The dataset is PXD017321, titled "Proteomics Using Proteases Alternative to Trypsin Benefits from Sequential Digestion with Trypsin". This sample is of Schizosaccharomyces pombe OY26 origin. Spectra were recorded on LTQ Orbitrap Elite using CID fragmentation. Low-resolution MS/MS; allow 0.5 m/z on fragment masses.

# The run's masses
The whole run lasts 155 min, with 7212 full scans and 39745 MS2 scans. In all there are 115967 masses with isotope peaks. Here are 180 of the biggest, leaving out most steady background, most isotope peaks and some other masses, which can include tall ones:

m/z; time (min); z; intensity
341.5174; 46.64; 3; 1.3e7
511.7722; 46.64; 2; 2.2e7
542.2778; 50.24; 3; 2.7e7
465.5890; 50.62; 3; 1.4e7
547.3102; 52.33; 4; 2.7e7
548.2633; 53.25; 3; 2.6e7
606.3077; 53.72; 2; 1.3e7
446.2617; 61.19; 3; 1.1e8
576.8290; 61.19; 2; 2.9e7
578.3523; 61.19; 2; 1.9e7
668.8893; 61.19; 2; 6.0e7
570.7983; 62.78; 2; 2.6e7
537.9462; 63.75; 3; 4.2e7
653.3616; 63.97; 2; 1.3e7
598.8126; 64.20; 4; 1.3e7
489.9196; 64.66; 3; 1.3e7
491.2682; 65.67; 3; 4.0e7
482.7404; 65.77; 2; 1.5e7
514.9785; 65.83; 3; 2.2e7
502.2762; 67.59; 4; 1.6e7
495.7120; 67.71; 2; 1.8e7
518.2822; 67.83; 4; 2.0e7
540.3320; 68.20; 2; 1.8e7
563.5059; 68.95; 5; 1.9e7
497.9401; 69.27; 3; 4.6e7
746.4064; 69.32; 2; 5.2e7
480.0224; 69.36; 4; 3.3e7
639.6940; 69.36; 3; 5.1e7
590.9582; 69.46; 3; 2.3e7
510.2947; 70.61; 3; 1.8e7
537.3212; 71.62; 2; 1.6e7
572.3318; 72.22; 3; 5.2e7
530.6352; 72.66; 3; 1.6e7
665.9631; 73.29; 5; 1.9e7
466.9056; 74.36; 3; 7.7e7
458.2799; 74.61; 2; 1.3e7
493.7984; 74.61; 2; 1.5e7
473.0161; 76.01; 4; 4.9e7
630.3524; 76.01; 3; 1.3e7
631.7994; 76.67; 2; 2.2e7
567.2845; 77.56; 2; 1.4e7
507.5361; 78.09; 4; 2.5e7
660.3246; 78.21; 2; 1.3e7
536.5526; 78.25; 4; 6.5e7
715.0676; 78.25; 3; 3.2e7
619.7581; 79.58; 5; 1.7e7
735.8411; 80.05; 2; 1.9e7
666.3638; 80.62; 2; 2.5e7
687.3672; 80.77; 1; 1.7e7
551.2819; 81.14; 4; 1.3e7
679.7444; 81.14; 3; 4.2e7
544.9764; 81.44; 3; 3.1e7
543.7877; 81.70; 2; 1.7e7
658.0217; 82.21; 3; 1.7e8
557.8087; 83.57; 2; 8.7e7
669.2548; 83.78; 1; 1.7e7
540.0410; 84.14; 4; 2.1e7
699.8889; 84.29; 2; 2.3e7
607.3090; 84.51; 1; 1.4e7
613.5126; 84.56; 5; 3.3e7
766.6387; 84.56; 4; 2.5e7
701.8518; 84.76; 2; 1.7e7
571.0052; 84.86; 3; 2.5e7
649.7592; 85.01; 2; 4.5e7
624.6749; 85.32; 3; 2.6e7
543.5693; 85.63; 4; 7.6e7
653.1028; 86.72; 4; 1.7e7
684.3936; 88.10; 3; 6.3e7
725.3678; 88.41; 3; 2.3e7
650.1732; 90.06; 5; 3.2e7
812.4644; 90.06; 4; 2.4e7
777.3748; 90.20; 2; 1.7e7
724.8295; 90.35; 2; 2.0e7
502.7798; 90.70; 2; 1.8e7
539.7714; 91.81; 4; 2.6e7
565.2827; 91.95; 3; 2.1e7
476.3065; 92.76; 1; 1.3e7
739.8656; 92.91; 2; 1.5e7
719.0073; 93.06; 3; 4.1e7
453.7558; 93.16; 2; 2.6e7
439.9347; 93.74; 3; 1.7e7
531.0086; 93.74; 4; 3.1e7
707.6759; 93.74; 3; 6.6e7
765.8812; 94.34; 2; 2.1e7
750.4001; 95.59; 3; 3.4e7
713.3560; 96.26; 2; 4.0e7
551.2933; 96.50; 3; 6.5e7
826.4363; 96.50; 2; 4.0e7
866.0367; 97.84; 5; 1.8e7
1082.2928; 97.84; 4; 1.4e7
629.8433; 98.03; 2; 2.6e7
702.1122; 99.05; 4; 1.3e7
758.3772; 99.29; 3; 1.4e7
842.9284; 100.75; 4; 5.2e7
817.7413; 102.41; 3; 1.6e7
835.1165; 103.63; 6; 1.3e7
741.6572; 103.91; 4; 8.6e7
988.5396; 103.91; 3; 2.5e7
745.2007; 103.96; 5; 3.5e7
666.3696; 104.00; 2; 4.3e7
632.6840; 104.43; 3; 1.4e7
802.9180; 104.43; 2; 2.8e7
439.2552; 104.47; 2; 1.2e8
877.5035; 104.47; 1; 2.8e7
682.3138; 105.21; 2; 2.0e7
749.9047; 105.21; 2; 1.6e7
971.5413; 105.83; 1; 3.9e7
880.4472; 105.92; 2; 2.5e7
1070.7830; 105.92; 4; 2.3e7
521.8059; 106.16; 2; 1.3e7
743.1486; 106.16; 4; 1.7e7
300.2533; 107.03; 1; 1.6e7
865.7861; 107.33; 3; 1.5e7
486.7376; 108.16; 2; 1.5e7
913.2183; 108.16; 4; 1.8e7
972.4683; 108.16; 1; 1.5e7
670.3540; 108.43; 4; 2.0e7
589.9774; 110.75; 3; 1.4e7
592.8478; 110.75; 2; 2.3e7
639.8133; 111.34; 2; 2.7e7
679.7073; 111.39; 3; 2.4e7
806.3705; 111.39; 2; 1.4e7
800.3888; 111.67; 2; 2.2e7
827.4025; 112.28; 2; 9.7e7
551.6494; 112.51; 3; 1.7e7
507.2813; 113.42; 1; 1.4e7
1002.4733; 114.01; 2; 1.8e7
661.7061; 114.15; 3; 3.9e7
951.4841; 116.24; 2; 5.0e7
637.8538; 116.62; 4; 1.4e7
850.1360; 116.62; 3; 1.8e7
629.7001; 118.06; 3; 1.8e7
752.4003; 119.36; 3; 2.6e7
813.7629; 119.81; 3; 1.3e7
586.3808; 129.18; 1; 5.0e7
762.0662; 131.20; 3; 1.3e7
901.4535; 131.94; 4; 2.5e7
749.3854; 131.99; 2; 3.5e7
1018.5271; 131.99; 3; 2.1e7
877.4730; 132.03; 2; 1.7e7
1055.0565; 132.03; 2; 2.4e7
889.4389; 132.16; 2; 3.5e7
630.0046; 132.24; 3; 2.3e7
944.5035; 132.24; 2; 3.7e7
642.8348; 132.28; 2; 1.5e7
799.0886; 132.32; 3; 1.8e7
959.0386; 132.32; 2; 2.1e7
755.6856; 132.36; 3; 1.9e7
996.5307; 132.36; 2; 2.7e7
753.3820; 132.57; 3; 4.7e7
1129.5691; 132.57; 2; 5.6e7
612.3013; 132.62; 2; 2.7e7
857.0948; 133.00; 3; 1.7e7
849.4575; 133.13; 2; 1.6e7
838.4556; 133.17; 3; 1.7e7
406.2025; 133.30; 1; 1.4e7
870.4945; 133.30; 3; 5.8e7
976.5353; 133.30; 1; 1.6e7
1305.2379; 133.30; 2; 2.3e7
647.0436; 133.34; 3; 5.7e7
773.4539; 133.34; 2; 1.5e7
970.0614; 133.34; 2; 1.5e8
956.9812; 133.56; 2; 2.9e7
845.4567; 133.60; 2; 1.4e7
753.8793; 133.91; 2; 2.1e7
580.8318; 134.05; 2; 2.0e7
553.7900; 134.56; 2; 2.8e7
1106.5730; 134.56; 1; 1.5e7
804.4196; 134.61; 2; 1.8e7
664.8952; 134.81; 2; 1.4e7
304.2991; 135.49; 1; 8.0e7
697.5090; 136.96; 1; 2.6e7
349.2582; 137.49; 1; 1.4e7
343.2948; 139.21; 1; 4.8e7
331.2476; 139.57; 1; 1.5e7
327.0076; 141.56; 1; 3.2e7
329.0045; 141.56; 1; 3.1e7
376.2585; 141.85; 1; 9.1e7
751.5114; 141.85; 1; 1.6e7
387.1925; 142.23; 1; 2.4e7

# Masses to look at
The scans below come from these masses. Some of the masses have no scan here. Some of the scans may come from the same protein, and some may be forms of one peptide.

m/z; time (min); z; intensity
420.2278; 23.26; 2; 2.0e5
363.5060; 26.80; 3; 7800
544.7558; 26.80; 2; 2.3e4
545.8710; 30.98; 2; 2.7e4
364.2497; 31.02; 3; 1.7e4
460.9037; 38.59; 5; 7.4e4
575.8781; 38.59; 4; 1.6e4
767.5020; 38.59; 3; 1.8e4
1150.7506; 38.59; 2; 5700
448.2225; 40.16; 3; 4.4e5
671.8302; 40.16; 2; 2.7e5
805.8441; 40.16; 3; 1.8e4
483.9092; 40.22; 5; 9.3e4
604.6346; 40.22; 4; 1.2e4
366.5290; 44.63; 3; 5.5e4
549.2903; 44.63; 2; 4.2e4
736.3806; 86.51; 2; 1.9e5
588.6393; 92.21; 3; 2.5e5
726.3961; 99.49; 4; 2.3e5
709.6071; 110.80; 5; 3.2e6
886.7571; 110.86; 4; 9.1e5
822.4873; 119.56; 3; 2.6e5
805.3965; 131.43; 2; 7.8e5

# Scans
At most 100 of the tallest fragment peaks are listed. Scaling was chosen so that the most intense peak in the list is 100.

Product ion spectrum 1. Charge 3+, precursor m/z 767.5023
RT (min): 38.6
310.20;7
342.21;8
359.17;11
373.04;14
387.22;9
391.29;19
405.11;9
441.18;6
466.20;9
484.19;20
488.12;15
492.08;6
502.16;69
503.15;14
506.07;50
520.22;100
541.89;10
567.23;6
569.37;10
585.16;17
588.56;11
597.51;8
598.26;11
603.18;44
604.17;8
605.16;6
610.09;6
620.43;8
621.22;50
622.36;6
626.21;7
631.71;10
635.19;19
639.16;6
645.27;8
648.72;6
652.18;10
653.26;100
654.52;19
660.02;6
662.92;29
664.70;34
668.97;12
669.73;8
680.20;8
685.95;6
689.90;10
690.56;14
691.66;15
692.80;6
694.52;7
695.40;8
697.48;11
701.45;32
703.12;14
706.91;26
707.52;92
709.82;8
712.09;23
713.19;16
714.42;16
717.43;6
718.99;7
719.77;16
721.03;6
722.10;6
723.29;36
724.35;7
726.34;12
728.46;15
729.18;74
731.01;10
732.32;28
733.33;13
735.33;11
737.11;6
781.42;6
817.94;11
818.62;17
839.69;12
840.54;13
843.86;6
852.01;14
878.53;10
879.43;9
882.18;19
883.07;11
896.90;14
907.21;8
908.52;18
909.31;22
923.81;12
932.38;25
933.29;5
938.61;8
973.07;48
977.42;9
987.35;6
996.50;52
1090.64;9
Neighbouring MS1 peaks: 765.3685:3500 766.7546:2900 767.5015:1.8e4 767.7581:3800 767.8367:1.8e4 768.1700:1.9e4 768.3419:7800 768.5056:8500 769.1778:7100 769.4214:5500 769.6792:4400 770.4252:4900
Rank 1: DLKKLNKNKKLVKKLAKKY
Certainty: 0.99
Other candidates: nothing close
Peak annotations: 310.20 [y2] | 541.89 [b9^2] | 598.26 [b5 or b15^3] | 610.09 [y10^2] | 664.70 [b17^3] | 694.52 [b6-H2O] | 695.40 [b6-NH3] | 707.52 [b18^3] | 712.09 [b12^2] | 729.18 [y18^3] | 731.01 [y12^2] | 840.54 [b7] | 852.01 [y14^2] | 878.53 [y7] | 896.90 [b15^2] | 908.52 [y15^2] | 932.38 [b16^2] | 973.07 [y16^2] | 996.50 [b17^2] | 1090.64 [y9]

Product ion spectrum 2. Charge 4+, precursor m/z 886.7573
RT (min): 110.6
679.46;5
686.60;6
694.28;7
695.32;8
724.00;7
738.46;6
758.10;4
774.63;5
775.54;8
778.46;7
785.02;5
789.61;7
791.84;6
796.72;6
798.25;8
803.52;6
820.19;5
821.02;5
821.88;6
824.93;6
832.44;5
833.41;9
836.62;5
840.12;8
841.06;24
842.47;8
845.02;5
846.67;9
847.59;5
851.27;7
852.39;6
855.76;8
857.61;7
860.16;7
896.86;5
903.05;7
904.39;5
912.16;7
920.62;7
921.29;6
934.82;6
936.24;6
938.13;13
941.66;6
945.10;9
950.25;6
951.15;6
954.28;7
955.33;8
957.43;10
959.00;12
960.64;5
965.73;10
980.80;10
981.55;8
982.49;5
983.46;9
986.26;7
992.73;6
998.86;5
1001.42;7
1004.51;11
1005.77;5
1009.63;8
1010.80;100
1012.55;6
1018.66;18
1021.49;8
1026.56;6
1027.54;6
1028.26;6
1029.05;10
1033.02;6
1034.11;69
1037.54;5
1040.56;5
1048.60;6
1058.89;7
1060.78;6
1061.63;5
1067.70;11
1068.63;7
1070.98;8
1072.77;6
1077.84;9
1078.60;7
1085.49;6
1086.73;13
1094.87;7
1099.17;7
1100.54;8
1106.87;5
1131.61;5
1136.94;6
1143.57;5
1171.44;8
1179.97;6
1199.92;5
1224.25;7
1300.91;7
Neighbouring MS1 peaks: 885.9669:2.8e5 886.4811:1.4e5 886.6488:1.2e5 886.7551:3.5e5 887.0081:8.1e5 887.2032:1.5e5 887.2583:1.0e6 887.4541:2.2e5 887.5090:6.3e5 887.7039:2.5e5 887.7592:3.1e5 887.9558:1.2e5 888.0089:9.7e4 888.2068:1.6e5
Rank 1: DAFIASEVLIKQIPRLLGPGLSKAGKFPSPVSHA
Certainty: 0.90
Other candidates: nothing close
Peak annotations: 694.28 [y7] | 833.41 [b8] | 980.80 [y28^3] | 983.46 [b18^2 or b28^3] | 1026.56 [y10] | 1077.84 [b31^3]

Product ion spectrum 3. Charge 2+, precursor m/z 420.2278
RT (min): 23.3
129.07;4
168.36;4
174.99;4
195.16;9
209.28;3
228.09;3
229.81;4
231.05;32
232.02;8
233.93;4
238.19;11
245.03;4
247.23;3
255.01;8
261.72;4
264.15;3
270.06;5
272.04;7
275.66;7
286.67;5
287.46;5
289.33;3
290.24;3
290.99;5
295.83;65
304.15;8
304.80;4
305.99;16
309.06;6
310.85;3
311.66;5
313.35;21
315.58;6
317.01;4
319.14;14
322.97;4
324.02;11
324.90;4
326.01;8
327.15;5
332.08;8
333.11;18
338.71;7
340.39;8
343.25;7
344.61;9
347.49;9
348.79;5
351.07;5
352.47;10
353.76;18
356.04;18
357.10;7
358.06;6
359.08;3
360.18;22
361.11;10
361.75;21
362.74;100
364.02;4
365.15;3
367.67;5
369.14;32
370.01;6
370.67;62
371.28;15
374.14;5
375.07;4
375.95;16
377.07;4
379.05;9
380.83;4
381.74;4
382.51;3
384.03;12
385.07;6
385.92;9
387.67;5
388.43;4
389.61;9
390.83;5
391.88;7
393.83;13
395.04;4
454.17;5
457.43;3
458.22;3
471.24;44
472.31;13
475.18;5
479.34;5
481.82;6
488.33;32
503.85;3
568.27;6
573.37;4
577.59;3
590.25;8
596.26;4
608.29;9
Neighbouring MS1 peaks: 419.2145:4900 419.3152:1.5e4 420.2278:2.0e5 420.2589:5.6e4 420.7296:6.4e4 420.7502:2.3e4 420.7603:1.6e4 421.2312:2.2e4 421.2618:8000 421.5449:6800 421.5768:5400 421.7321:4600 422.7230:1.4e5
Rank 1: DRAKHGGV
Certainty: 0.99
Other candidates: nothing close
Peak annotations: 255.01 [b2-NH3] | 272.04 [b2] | 343.25 [b3] | 362.74 [y7^2] | 369.14 [y4] | 370.01 [y4 iso1] | 471.24 [b4] | 472.31 [b4 iso1] | 608.29 [b5]

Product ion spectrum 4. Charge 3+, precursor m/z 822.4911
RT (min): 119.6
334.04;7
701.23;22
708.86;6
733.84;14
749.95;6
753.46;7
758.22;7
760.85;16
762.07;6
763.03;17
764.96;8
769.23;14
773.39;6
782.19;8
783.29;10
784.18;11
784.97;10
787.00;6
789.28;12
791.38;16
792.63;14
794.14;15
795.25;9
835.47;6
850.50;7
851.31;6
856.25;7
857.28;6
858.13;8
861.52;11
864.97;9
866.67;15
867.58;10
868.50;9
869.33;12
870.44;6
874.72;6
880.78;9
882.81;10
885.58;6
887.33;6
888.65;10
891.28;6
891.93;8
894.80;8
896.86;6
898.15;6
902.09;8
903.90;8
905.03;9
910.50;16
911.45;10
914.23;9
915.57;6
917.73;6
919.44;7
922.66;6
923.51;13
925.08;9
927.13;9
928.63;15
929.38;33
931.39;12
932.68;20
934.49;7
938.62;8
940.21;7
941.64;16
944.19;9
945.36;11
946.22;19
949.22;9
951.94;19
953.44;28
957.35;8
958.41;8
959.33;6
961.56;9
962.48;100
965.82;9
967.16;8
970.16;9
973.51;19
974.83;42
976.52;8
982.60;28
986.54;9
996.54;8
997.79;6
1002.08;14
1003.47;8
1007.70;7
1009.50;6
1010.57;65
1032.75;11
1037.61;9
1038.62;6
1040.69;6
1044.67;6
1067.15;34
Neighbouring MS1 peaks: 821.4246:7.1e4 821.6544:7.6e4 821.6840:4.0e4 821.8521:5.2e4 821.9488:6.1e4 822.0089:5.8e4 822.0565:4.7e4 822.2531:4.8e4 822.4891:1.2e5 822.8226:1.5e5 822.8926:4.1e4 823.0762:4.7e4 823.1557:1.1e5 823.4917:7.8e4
Rank 1: DAFIASEVLIKQIPRLLGPGLSK
Certainty: 0.90
Other candidates: nothing close
Peak annotations: 334.04 [b3] | 760.85 [y14^2 or y21^3] | 866.67 [y16^2] | 898.15 [b16^2] | 931.39 [y17^2] | 974.83 [y18^2] | 1010.57 [y19^2] | 1037.61 [y10] | 1038.62 [y10 iso1] | 1067.15 [y20^2]

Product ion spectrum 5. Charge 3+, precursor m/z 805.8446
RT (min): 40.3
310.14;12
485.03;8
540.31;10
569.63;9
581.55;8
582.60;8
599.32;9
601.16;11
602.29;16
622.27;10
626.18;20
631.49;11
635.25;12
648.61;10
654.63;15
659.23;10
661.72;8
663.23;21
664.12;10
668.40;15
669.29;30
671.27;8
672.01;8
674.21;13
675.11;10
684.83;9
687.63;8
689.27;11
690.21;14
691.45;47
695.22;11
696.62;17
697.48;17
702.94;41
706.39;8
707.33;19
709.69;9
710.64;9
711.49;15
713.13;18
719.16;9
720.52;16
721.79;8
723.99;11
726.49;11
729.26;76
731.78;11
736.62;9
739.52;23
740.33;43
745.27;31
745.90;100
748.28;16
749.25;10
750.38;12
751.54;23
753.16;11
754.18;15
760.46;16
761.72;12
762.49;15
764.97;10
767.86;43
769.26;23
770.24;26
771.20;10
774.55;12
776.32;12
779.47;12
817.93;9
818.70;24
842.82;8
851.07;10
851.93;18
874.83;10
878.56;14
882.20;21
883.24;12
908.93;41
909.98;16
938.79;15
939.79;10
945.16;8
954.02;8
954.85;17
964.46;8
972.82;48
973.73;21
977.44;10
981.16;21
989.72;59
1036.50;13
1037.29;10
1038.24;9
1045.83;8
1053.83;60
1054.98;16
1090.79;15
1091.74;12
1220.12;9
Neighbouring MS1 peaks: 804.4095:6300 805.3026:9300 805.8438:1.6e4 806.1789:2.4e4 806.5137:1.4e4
Relative to scan 1, the neutral mass is about 115.03 Da heavier. Shared peaks include scan 1's y2, y7, y9, y15^2, y16^2 and y18^3. Moved by the same mass, divided by the ion's charge: that scan's b9^2 to 599.32 (b10^2 here), b15^2 to 954.02 (b16^2 here), b16^2 to 989.72 (b17^2 here), b17^2 to 1053.83 (b18^2 here), b17^3 to 702.94 (b18^3 here).
Rank 1: DDLKKLNKNKKLVKKLAKKY
Certainty: 0.99
Other candidates: nothing close
Peak annotations: 310.14 [y2] | 599.32 [b10^2] | 622.27 [y5] | 674.21 [y11^2] | 691.45 [y17^3] | 702.94 [b18^3] | 729.26 [y18^3] | 745.90 [b19^3] | 750.38 [y6] | 767.86 [y19^3] | 878.56 [y7] | 908.93 [y15^2] | 945.16 [b16-H2O^2] | 954.02 [b16^2] | 972.82 [y16^2] | 989.72 [b17^2] | 1053.83 [b18^2] | 1090.79 [y9] | 1091.74 [y9 iso1]

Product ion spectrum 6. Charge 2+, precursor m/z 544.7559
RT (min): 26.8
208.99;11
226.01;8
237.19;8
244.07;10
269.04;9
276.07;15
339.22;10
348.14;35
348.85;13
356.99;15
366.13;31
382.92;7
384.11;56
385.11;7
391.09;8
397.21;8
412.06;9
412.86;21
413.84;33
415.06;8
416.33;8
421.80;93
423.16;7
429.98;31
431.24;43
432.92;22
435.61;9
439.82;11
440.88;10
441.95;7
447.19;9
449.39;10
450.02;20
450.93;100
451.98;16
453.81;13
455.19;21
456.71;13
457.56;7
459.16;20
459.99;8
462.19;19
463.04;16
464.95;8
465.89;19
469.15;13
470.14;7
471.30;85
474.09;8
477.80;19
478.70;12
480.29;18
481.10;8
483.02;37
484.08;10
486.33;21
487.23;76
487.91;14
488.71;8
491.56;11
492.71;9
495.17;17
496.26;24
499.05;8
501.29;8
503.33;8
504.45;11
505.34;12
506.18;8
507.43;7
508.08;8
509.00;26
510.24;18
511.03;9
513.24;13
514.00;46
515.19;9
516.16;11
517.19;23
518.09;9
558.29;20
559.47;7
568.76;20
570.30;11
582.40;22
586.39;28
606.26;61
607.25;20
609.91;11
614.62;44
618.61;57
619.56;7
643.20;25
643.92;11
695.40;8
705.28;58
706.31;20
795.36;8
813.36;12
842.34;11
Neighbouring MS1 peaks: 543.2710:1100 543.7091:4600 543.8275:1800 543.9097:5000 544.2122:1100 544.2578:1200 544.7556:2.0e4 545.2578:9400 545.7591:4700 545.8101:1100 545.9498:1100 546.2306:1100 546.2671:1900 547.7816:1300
Rank 1: DMHVSKDKE
Certainty: 0.99
Other candidates: nothing close
Peak annotations: 276.07 [y2] | 366.13 [b3-H2O] | 384.11 [b3] | 385.11 [b3 iso1] | 391.09 [y3] | 421.80 [y7^2] | 471.30 [b8^2] | 483.02 [b4] | 484.08 [b4 iso1] | 487.23 [y8^2] | 570.30 [b5] | 606.26 [y5] | 607.25 [y5 iso1] | 705.28 [y6] | 706.31 [y6 iso1] | 795.36 [b7-H2O] | 813.36 [b7] | 842.34 [y7]

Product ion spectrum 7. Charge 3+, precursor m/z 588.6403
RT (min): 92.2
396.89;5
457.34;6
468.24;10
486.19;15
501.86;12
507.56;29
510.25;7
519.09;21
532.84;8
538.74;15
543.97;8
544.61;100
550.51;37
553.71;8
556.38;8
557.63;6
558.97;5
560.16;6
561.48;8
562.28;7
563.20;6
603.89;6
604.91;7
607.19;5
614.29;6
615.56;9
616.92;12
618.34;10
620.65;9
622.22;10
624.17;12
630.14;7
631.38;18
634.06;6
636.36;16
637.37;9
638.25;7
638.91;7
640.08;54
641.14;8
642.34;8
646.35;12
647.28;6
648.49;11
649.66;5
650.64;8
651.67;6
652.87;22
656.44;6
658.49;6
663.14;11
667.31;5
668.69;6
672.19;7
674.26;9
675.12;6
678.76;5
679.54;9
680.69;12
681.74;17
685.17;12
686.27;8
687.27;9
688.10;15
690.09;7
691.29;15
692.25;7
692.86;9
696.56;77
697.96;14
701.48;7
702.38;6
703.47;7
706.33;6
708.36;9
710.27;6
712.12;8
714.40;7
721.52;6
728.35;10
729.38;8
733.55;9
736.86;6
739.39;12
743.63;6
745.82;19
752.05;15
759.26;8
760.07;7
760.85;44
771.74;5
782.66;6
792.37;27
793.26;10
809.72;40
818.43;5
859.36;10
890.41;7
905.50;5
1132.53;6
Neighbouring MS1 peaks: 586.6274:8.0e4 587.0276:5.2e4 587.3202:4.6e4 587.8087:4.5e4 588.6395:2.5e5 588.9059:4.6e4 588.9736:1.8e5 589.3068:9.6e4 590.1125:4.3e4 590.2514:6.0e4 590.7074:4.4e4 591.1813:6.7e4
Rank 1: DEKLLEMLTERMKQ
Certainty: 0.99
Other candidates: nothing close
Peak annotations: 468.24 [b4-H2O] | 486.19 [b4] | 507.56 [y12^3] | 519.09 [y8^2] | 550.51 [y13^3] | 640.08 [y10^2] | 674.26 [y5-NH3] | 691.29 [y5] | 692.25 [y5 iso1] | 696.56 [y11^2] | 728.35 [b6] | 745.82 [b12^2] | 760.85 [y12^2] | 792.37 [y6] | 793.26 [y6 iso1] | 809.72 [b13^2] | 859.36 [b7] | 905.50 [y7]

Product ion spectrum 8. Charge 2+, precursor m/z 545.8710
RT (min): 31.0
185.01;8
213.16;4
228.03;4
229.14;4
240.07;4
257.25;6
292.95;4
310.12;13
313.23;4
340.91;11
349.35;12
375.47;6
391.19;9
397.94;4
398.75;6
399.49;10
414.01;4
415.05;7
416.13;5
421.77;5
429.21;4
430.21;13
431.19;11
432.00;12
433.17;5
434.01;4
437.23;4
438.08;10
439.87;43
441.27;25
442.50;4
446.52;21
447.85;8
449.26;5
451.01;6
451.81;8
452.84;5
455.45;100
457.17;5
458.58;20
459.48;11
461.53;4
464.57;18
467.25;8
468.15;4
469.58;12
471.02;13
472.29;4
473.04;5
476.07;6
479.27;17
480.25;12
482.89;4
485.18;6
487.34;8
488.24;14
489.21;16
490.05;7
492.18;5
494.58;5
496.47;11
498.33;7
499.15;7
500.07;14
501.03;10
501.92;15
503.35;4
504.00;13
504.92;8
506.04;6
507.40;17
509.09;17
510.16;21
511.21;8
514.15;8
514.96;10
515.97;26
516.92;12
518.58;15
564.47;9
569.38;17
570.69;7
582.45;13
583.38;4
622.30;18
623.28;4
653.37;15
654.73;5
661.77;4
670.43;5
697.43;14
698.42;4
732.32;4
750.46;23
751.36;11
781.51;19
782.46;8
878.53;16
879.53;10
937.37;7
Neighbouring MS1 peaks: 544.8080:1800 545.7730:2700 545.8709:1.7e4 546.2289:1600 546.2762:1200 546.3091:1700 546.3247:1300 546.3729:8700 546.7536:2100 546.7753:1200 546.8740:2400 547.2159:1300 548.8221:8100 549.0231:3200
Relative to scan 5, this peptide measures about 1324.78 Da lighter. Shared peaks include scan 5's y2, y5, y6 and y7.
Rank 1: LVKKLAKKY
Certainty: 0.99
Other candidates: nothing close
Peak annotations: 213.16 [b2] | 310.12 [y2] | 313.23 [a3] | 438.08 [y3] | 439.87 [y7^2] | 455.45 [b8^2] | 492.18 [y4-NH3] | 564.47 [b5-H2O] | 582.45 [b5] | 583.38 [b5 iso1] | 622.30 [y5] | 623.28 [y5 iso1] | 653.37 [b6] | 750.46 [y6] | 751.36 [y6 iso1] | 781.51 [b7] | 782.46 [b7 iso1] | 878.53 [y7] | 879.53 [y7 iso1]

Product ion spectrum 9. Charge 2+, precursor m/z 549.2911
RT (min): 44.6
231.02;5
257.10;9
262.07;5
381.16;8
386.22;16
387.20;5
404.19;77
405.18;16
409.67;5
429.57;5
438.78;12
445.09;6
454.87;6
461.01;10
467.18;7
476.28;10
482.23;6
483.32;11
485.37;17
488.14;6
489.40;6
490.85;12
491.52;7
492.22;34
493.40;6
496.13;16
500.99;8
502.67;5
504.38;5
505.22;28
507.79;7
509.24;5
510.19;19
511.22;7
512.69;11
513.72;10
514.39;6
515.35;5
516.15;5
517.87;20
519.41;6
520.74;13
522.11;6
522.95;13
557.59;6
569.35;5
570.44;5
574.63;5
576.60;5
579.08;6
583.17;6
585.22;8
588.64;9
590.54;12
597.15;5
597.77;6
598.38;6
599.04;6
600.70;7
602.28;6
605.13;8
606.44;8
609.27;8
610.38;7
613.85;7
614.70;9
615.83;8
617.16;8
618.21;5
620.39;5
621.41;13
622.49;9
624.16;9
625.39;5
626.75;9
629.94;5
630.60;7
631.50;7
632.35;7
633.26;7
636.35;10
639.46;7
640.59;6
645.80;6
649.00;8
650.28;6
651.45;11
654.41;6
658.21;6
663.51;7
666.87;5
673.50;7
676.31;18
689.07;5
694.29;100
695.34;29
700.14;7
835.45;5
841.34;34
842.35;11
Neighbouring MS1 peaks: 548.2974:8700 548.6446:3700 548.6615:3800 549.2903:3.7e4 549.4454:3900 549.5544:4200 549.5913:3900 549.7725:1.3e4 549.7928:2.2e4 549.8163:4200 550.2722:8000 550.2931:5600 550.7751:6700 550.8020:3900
Rank 1: AGKFPSPVSHA
Certainty: 0.99
Other candidates: nothing close
Peak annotations: 257.10 [b3] | 386.22 [b4-H2O] | 404.19 [b4] | 405.18 [b4 iso1] | 483.32 [b5-H2O] | 485.37 [y9^2] | 510.19 [y5] | 511.22 [y5 iso1] | 597.15 [y6] | 676.31 [y7-H2O] | 694.29 [y7] | 695.34 [y7 iso1] | 841.34 [y8] | 842.35 [y8 iso1]

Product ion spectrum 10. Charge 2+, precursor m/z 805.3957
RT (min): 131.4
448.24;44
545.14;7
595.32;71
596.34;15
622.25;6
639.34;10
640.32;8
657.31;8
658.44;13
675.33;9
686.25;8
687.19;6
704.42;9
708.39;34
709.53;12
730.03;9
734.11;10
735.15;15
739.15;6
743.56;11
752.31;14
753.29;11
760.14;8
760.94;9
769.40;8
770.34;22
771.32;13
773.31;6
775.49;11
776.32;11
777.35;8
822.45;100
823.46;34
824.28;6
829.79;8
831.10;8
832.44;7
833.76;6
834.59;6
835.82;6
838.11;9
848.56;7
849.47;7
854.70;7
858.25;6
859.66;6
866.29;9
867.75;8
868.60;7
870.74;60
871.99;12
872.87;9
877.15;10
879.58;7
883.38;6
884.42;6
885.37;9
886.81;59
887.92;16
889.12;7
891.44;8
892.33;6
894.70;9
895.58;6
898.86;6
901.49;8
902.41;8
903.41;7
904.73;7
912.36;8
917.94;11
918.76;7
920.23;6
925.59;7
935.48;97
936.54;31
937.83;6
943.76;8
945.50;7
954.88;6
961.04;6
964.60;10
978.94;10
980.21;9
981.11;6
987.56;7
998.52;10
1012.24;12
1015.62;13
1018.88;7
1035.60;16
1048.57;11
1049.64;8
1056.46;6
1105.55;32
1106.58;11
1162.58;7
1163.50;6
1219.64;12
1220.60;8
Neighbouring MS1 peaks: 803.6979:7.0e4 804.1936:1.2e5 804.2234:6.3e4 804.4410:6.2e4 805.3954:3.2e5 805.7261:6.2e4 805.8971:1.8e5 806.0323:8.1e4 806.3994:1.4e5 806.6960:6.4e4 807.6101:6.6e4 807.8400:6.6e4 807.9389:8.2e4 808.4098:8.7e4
Rank 1: unassigned

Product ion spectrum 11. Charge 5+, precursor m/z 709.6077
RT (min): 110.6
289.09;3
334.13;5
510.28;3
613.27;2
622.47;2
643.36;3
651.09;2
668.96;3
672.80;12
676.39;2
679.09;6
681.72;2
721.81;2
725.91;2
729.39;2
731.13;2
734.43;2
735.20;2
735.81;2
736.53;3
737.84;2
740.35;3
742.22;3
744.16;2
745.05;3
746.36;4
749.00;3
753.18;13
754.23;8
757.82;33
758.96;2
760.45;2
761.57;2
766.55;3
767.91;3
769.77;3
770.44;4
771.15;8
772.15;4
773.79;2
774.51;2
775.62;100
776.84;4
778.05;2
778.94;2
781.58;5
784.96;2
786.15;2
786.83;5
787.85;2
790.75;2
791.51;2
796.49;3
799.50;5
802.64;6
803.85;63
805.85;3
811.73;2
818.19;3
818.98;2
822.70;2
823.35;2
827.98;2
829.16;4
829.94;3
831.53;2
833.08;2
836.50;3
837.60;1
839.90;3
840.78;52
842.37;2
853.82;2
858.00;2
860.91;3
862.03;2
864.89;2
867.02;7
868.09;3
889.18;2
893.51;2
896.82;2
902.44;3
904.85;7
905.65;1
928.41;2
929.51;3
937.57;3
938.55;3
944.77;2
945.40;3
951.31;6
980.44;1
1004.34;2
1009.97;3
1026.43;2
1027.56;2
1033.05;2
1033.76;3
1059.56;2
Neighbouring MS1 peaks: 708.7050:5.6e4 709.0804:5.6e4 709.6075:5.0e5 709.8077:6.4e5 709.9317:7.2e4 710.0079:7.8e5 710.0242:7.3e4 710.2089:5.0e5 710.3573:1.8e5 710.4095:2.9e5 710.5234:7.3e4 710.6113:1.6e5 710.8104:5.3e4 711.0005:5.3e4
Rank 1: DAFIASEVLIKQIPRLLGPGLSKAGKFPSPVSHA
Certainty: 0.90
Other candidates: nothing close
Peak annotations: 334.13 [b3] | 510.28 [y5] | 734.43 [b7] | 1059.56 [b10]

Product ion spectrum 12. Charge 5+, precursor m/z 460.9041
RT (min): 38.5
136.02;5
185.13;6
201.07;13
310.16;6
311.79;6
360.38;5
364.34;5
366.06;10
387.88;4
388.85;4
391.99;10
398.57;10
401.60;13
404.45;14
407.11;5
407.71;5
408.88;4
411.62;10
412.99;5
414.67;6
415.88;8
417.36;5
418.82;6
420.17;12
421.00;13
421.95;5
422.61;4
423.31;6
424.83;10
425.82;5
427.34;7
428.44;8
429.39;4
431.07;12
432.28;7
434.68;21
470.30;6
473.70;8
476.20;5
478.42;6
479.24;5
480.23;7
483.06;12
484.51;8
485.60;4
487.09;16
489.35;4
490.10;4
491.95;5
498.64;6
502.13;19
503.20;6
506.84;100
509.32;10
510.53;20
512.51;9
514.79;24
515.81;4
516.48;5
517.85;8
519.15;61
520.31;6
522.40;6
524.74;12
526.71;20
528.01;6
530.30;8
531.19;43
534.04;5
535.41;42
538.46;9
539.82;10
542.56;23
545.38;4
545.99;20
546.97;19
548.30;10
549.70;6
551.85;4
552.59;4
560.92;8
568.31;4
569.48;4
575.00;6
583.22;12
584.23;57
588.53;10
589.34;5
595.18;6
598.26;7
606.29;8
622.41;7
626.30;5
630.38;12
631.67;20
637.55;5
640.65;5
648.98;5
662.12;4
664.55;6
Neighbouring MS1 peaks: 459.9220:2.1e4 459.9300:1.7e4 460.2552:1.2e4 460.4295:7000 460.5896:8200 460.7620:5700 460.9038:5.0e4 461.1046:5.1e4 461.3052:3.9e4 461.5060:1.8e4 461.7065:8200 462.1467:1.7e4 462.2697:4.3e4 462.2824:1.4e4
Rank 1: DLKKLNKNKKLVKKLAKKY
Certainty: 0.90
Other candidates: nothing close
Peak annotations: 136.02 [immonium Y] | 201.07 [a2] | 310.16 [y2] | 421.00 [b7^2] | 509.32 [y4] | 545.99 [y9^2] | 606.29 [y15^3 or b10^2] | 622.41 [y5]

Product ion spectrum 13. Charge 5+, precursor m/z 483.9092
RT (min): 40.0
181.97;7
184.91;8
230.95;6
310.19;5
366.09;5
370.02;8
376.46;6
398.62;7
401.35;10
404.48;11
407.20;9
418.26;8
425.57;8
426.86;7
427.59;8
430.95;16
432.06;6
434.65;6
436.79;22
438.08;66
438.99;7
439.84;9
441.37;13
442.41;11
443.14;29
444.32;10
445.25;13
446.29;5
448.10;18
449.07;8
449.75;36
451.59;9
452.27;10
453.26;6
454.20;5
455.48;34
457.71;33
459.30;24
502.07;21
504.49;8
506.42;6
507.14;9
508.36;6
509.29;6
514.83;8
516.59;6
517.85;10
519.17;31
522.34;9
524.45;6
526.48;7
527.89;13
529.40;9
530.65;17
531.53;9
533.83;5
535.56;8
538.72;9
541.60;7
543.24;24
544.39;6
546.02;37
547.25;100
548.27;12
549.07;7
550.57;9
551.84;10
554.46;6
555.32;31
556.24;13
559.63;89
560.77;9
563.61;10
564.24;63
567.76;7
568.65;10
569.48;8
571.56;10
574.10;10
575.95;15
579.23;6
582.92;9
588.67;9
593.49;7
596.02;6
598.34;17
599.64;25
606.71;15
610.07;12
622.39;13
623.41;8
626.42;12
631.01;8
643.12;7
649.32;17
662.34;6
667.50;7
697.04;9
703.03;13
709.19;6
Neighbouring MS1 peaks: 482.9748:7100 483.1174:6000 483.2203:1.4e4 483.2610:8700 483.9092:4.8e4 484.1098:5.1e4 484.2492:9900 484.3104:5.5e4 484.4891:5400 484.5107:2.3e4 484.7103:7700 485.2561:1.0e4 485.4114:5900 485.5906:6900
The same neutral mass as scan 5, in a different charge state and at about the same time. Recurring here: that scan's b10^2, y2 and y5.
Rank 1: DDLKKLNKNKKLVKKLAKKY
Certainty: 0.99
Other candidates: nothing close
Peak annotations: 181.97 [y1] | 230.95 [b2] | 310.19 [y2] | 438.08 [y3] | 438.99 [y3 iso1] | 449.75 [y11^3] | 509.29 [y4] | 546.02 [y9^2] | 599.64 [b10^2] | 610.07 [y10^2] | 622.39 [y5]

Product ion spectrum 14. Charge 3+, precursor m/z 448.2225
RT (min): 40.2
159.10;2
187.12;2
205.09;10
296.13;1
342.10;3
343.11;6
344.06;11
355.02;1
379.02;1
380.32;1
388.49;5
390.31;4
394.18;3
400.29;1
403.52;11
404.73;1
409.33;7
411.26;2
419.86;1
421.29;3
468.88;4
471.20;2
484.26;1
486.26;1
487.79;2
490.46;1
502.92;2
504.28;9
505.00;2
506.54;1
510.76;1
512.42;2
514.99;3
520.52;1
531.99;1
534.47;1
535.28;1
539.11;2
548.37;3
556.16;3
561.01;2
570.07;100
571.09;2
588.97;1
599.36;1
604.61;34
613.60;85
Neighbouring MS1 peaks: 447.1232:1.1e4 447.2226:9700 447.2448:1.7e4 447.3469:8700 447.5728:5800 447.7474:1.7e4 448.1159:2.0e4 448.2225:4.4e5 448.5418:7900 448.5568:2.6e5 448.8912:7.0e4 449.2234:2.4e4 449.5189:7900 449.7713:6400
Rank 1: DRAKHGGVDAMSV
Certainty: 0.99
Other candidates: nothing close
Peak annotations: 205.09 [y2] | 343.11 [b3] | 403.52 [b12-H2O^3 or b12-NH3^3] | 468.88 [b9^2] | 471.20 [b4] | 504.28 [b10^2] | 570.07 [b11^2] | 604.61 [b12-H2O^2 or b12-NH3^2] | 613.60 [b12^2]

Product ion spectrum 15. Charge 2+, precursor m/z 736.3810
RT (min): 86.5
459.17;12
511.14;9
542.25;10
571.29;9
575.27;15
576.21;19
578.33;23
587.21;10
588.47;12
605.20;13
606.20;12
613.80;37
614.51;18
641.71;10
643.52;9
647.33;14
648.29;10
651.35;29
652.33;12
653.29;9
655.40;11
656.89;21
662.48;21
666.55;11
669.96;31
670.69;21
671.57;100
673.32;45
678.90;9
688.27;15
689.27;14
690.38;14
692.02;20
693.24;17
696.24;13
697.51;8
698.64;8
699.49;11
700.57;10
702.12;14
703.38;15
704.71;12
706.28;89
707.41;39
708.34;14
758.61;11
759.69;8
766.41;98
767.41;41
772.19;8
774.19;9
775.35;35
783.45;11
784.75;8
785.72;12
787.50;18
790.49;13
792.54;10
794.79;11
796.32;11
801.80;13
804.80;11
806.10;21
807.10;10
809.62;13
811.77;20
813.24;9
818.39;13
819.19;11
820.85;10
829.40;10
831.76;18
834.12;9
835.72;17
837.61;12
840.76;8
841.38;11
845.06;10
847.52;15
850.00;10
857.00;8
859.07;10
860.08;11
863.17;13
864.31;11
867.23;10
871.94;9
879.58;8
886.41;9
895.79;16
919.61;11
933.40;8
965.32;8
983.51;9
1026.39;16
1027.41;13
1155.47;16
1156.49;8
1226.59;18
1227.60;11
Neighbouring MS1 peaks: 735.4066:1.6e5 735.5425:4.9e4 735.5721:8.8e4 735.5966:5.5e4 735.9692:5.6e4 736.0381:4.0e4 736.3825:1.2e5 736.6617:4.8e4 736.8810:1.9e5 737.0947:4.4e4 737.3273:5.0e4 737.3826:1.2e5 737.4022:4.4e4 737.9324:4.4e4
Rank 1: DPAVRNLPYEANI
Certainty: 0.99
Other candidates: nothing close
Peak annotations: 613.80 [b11^2] | 706.28 [y6] | 707.41 [y6 iso1] | 766.41 [b7] | 767.41 [b7 iso1] | 933.40 [y8] | 1026.39 [b9] | 1027.41 [b9 iso1] | 1155.47 [b10] | 1156.49 [b10 iso1] | 1226.59 [b11] | 1227.60 [b11 iso1]

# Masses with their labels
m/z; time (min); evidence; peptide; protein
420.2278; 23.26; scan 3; DRAKHGGV; rpl101 (or a close relative)
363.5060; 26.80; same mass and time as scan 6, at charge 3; DMHVSKDKE; SPBC119.15
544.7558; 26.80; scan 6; DMHVSKDKE; SPBC119.15
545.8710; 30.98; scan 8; LVKKLAKKY; rpl101 (or a close relative)
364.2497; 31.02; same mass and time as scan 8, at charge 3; LVKKLAKKY; rpl101 (or a close relative)
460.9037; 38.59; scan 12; DLKKLNKNKKLVKKLAKKY; rpl101 (or a close relative)
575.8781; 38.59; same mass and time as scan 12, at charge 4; DLKKLNKNKKLVKKLAKKY; rpl101 (or a close relative)
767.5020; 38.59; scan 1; DLKKLNKNKKLVKKLAKKY; rpl101 (or a close relative)
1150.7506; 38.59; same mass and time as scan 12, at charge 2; DLKKLNKNKKLVKKLAKKY; rpl101 (or a close relative)
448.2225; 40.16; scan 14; DRAKHGGVDAMSV; rpl101 (or a close relative)
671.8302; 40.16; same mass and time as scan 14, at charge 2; DRAKHGGVDAMSV; rpl101 (or a close relative)
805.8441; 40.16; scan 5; DDLKKLNKNKKLVKKLAKKY; rpl101 (or a close relative)
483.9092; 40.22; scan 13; DDLKKLNKNKKLVKKLAKKY; rpl101 (or a close relative)
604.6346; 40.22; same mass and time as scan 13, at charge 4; DDLKKLNKNKKLVKKLAKKY; rpl101 (or a close relative)
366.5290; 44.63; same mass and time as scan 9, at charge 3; AGKFPSPVSHA; rpl101
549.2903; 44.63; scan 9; AGKFPSPVSHA; rpl101
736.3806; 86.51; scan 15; DPAVRNLPYEANI; SPBC119.15
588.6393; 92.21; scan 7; DEKLLEMLTERMKQ; SPBC119.15
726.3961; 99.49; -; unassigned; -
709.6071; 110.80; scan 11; DAFIASEVLIKQIPRLLGPGLSKAGKFPSPVSHA; rpl101
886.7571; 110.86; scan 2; DAFIASEVLIKQIPRLLGPGLSKAGKFPSPVSHA; rpl101
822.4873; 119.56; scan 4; DAFIASEVLIKQIPRLLGPGLSK; rpl101 (or a close relative)
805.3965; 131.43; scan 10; unassigned; -

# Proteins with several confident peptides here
- Scans 1, 2, 3, 4, 5, 8, 9, 11, 12, 13 and 14: 8 peptides of Large ribosomal subunit protein uL1B (rpl101, O74836). These scans cover residues 74-140 of its 216 residues. 6 of the peptides could also come from a close relative.
- Scans 6, 7 and 15: 3 peptides of GPN-loop GTPase 1 (SPBC119.15, O42906). These scans cover residues 45-57, 296-304 and 354-367 of its 367 residues.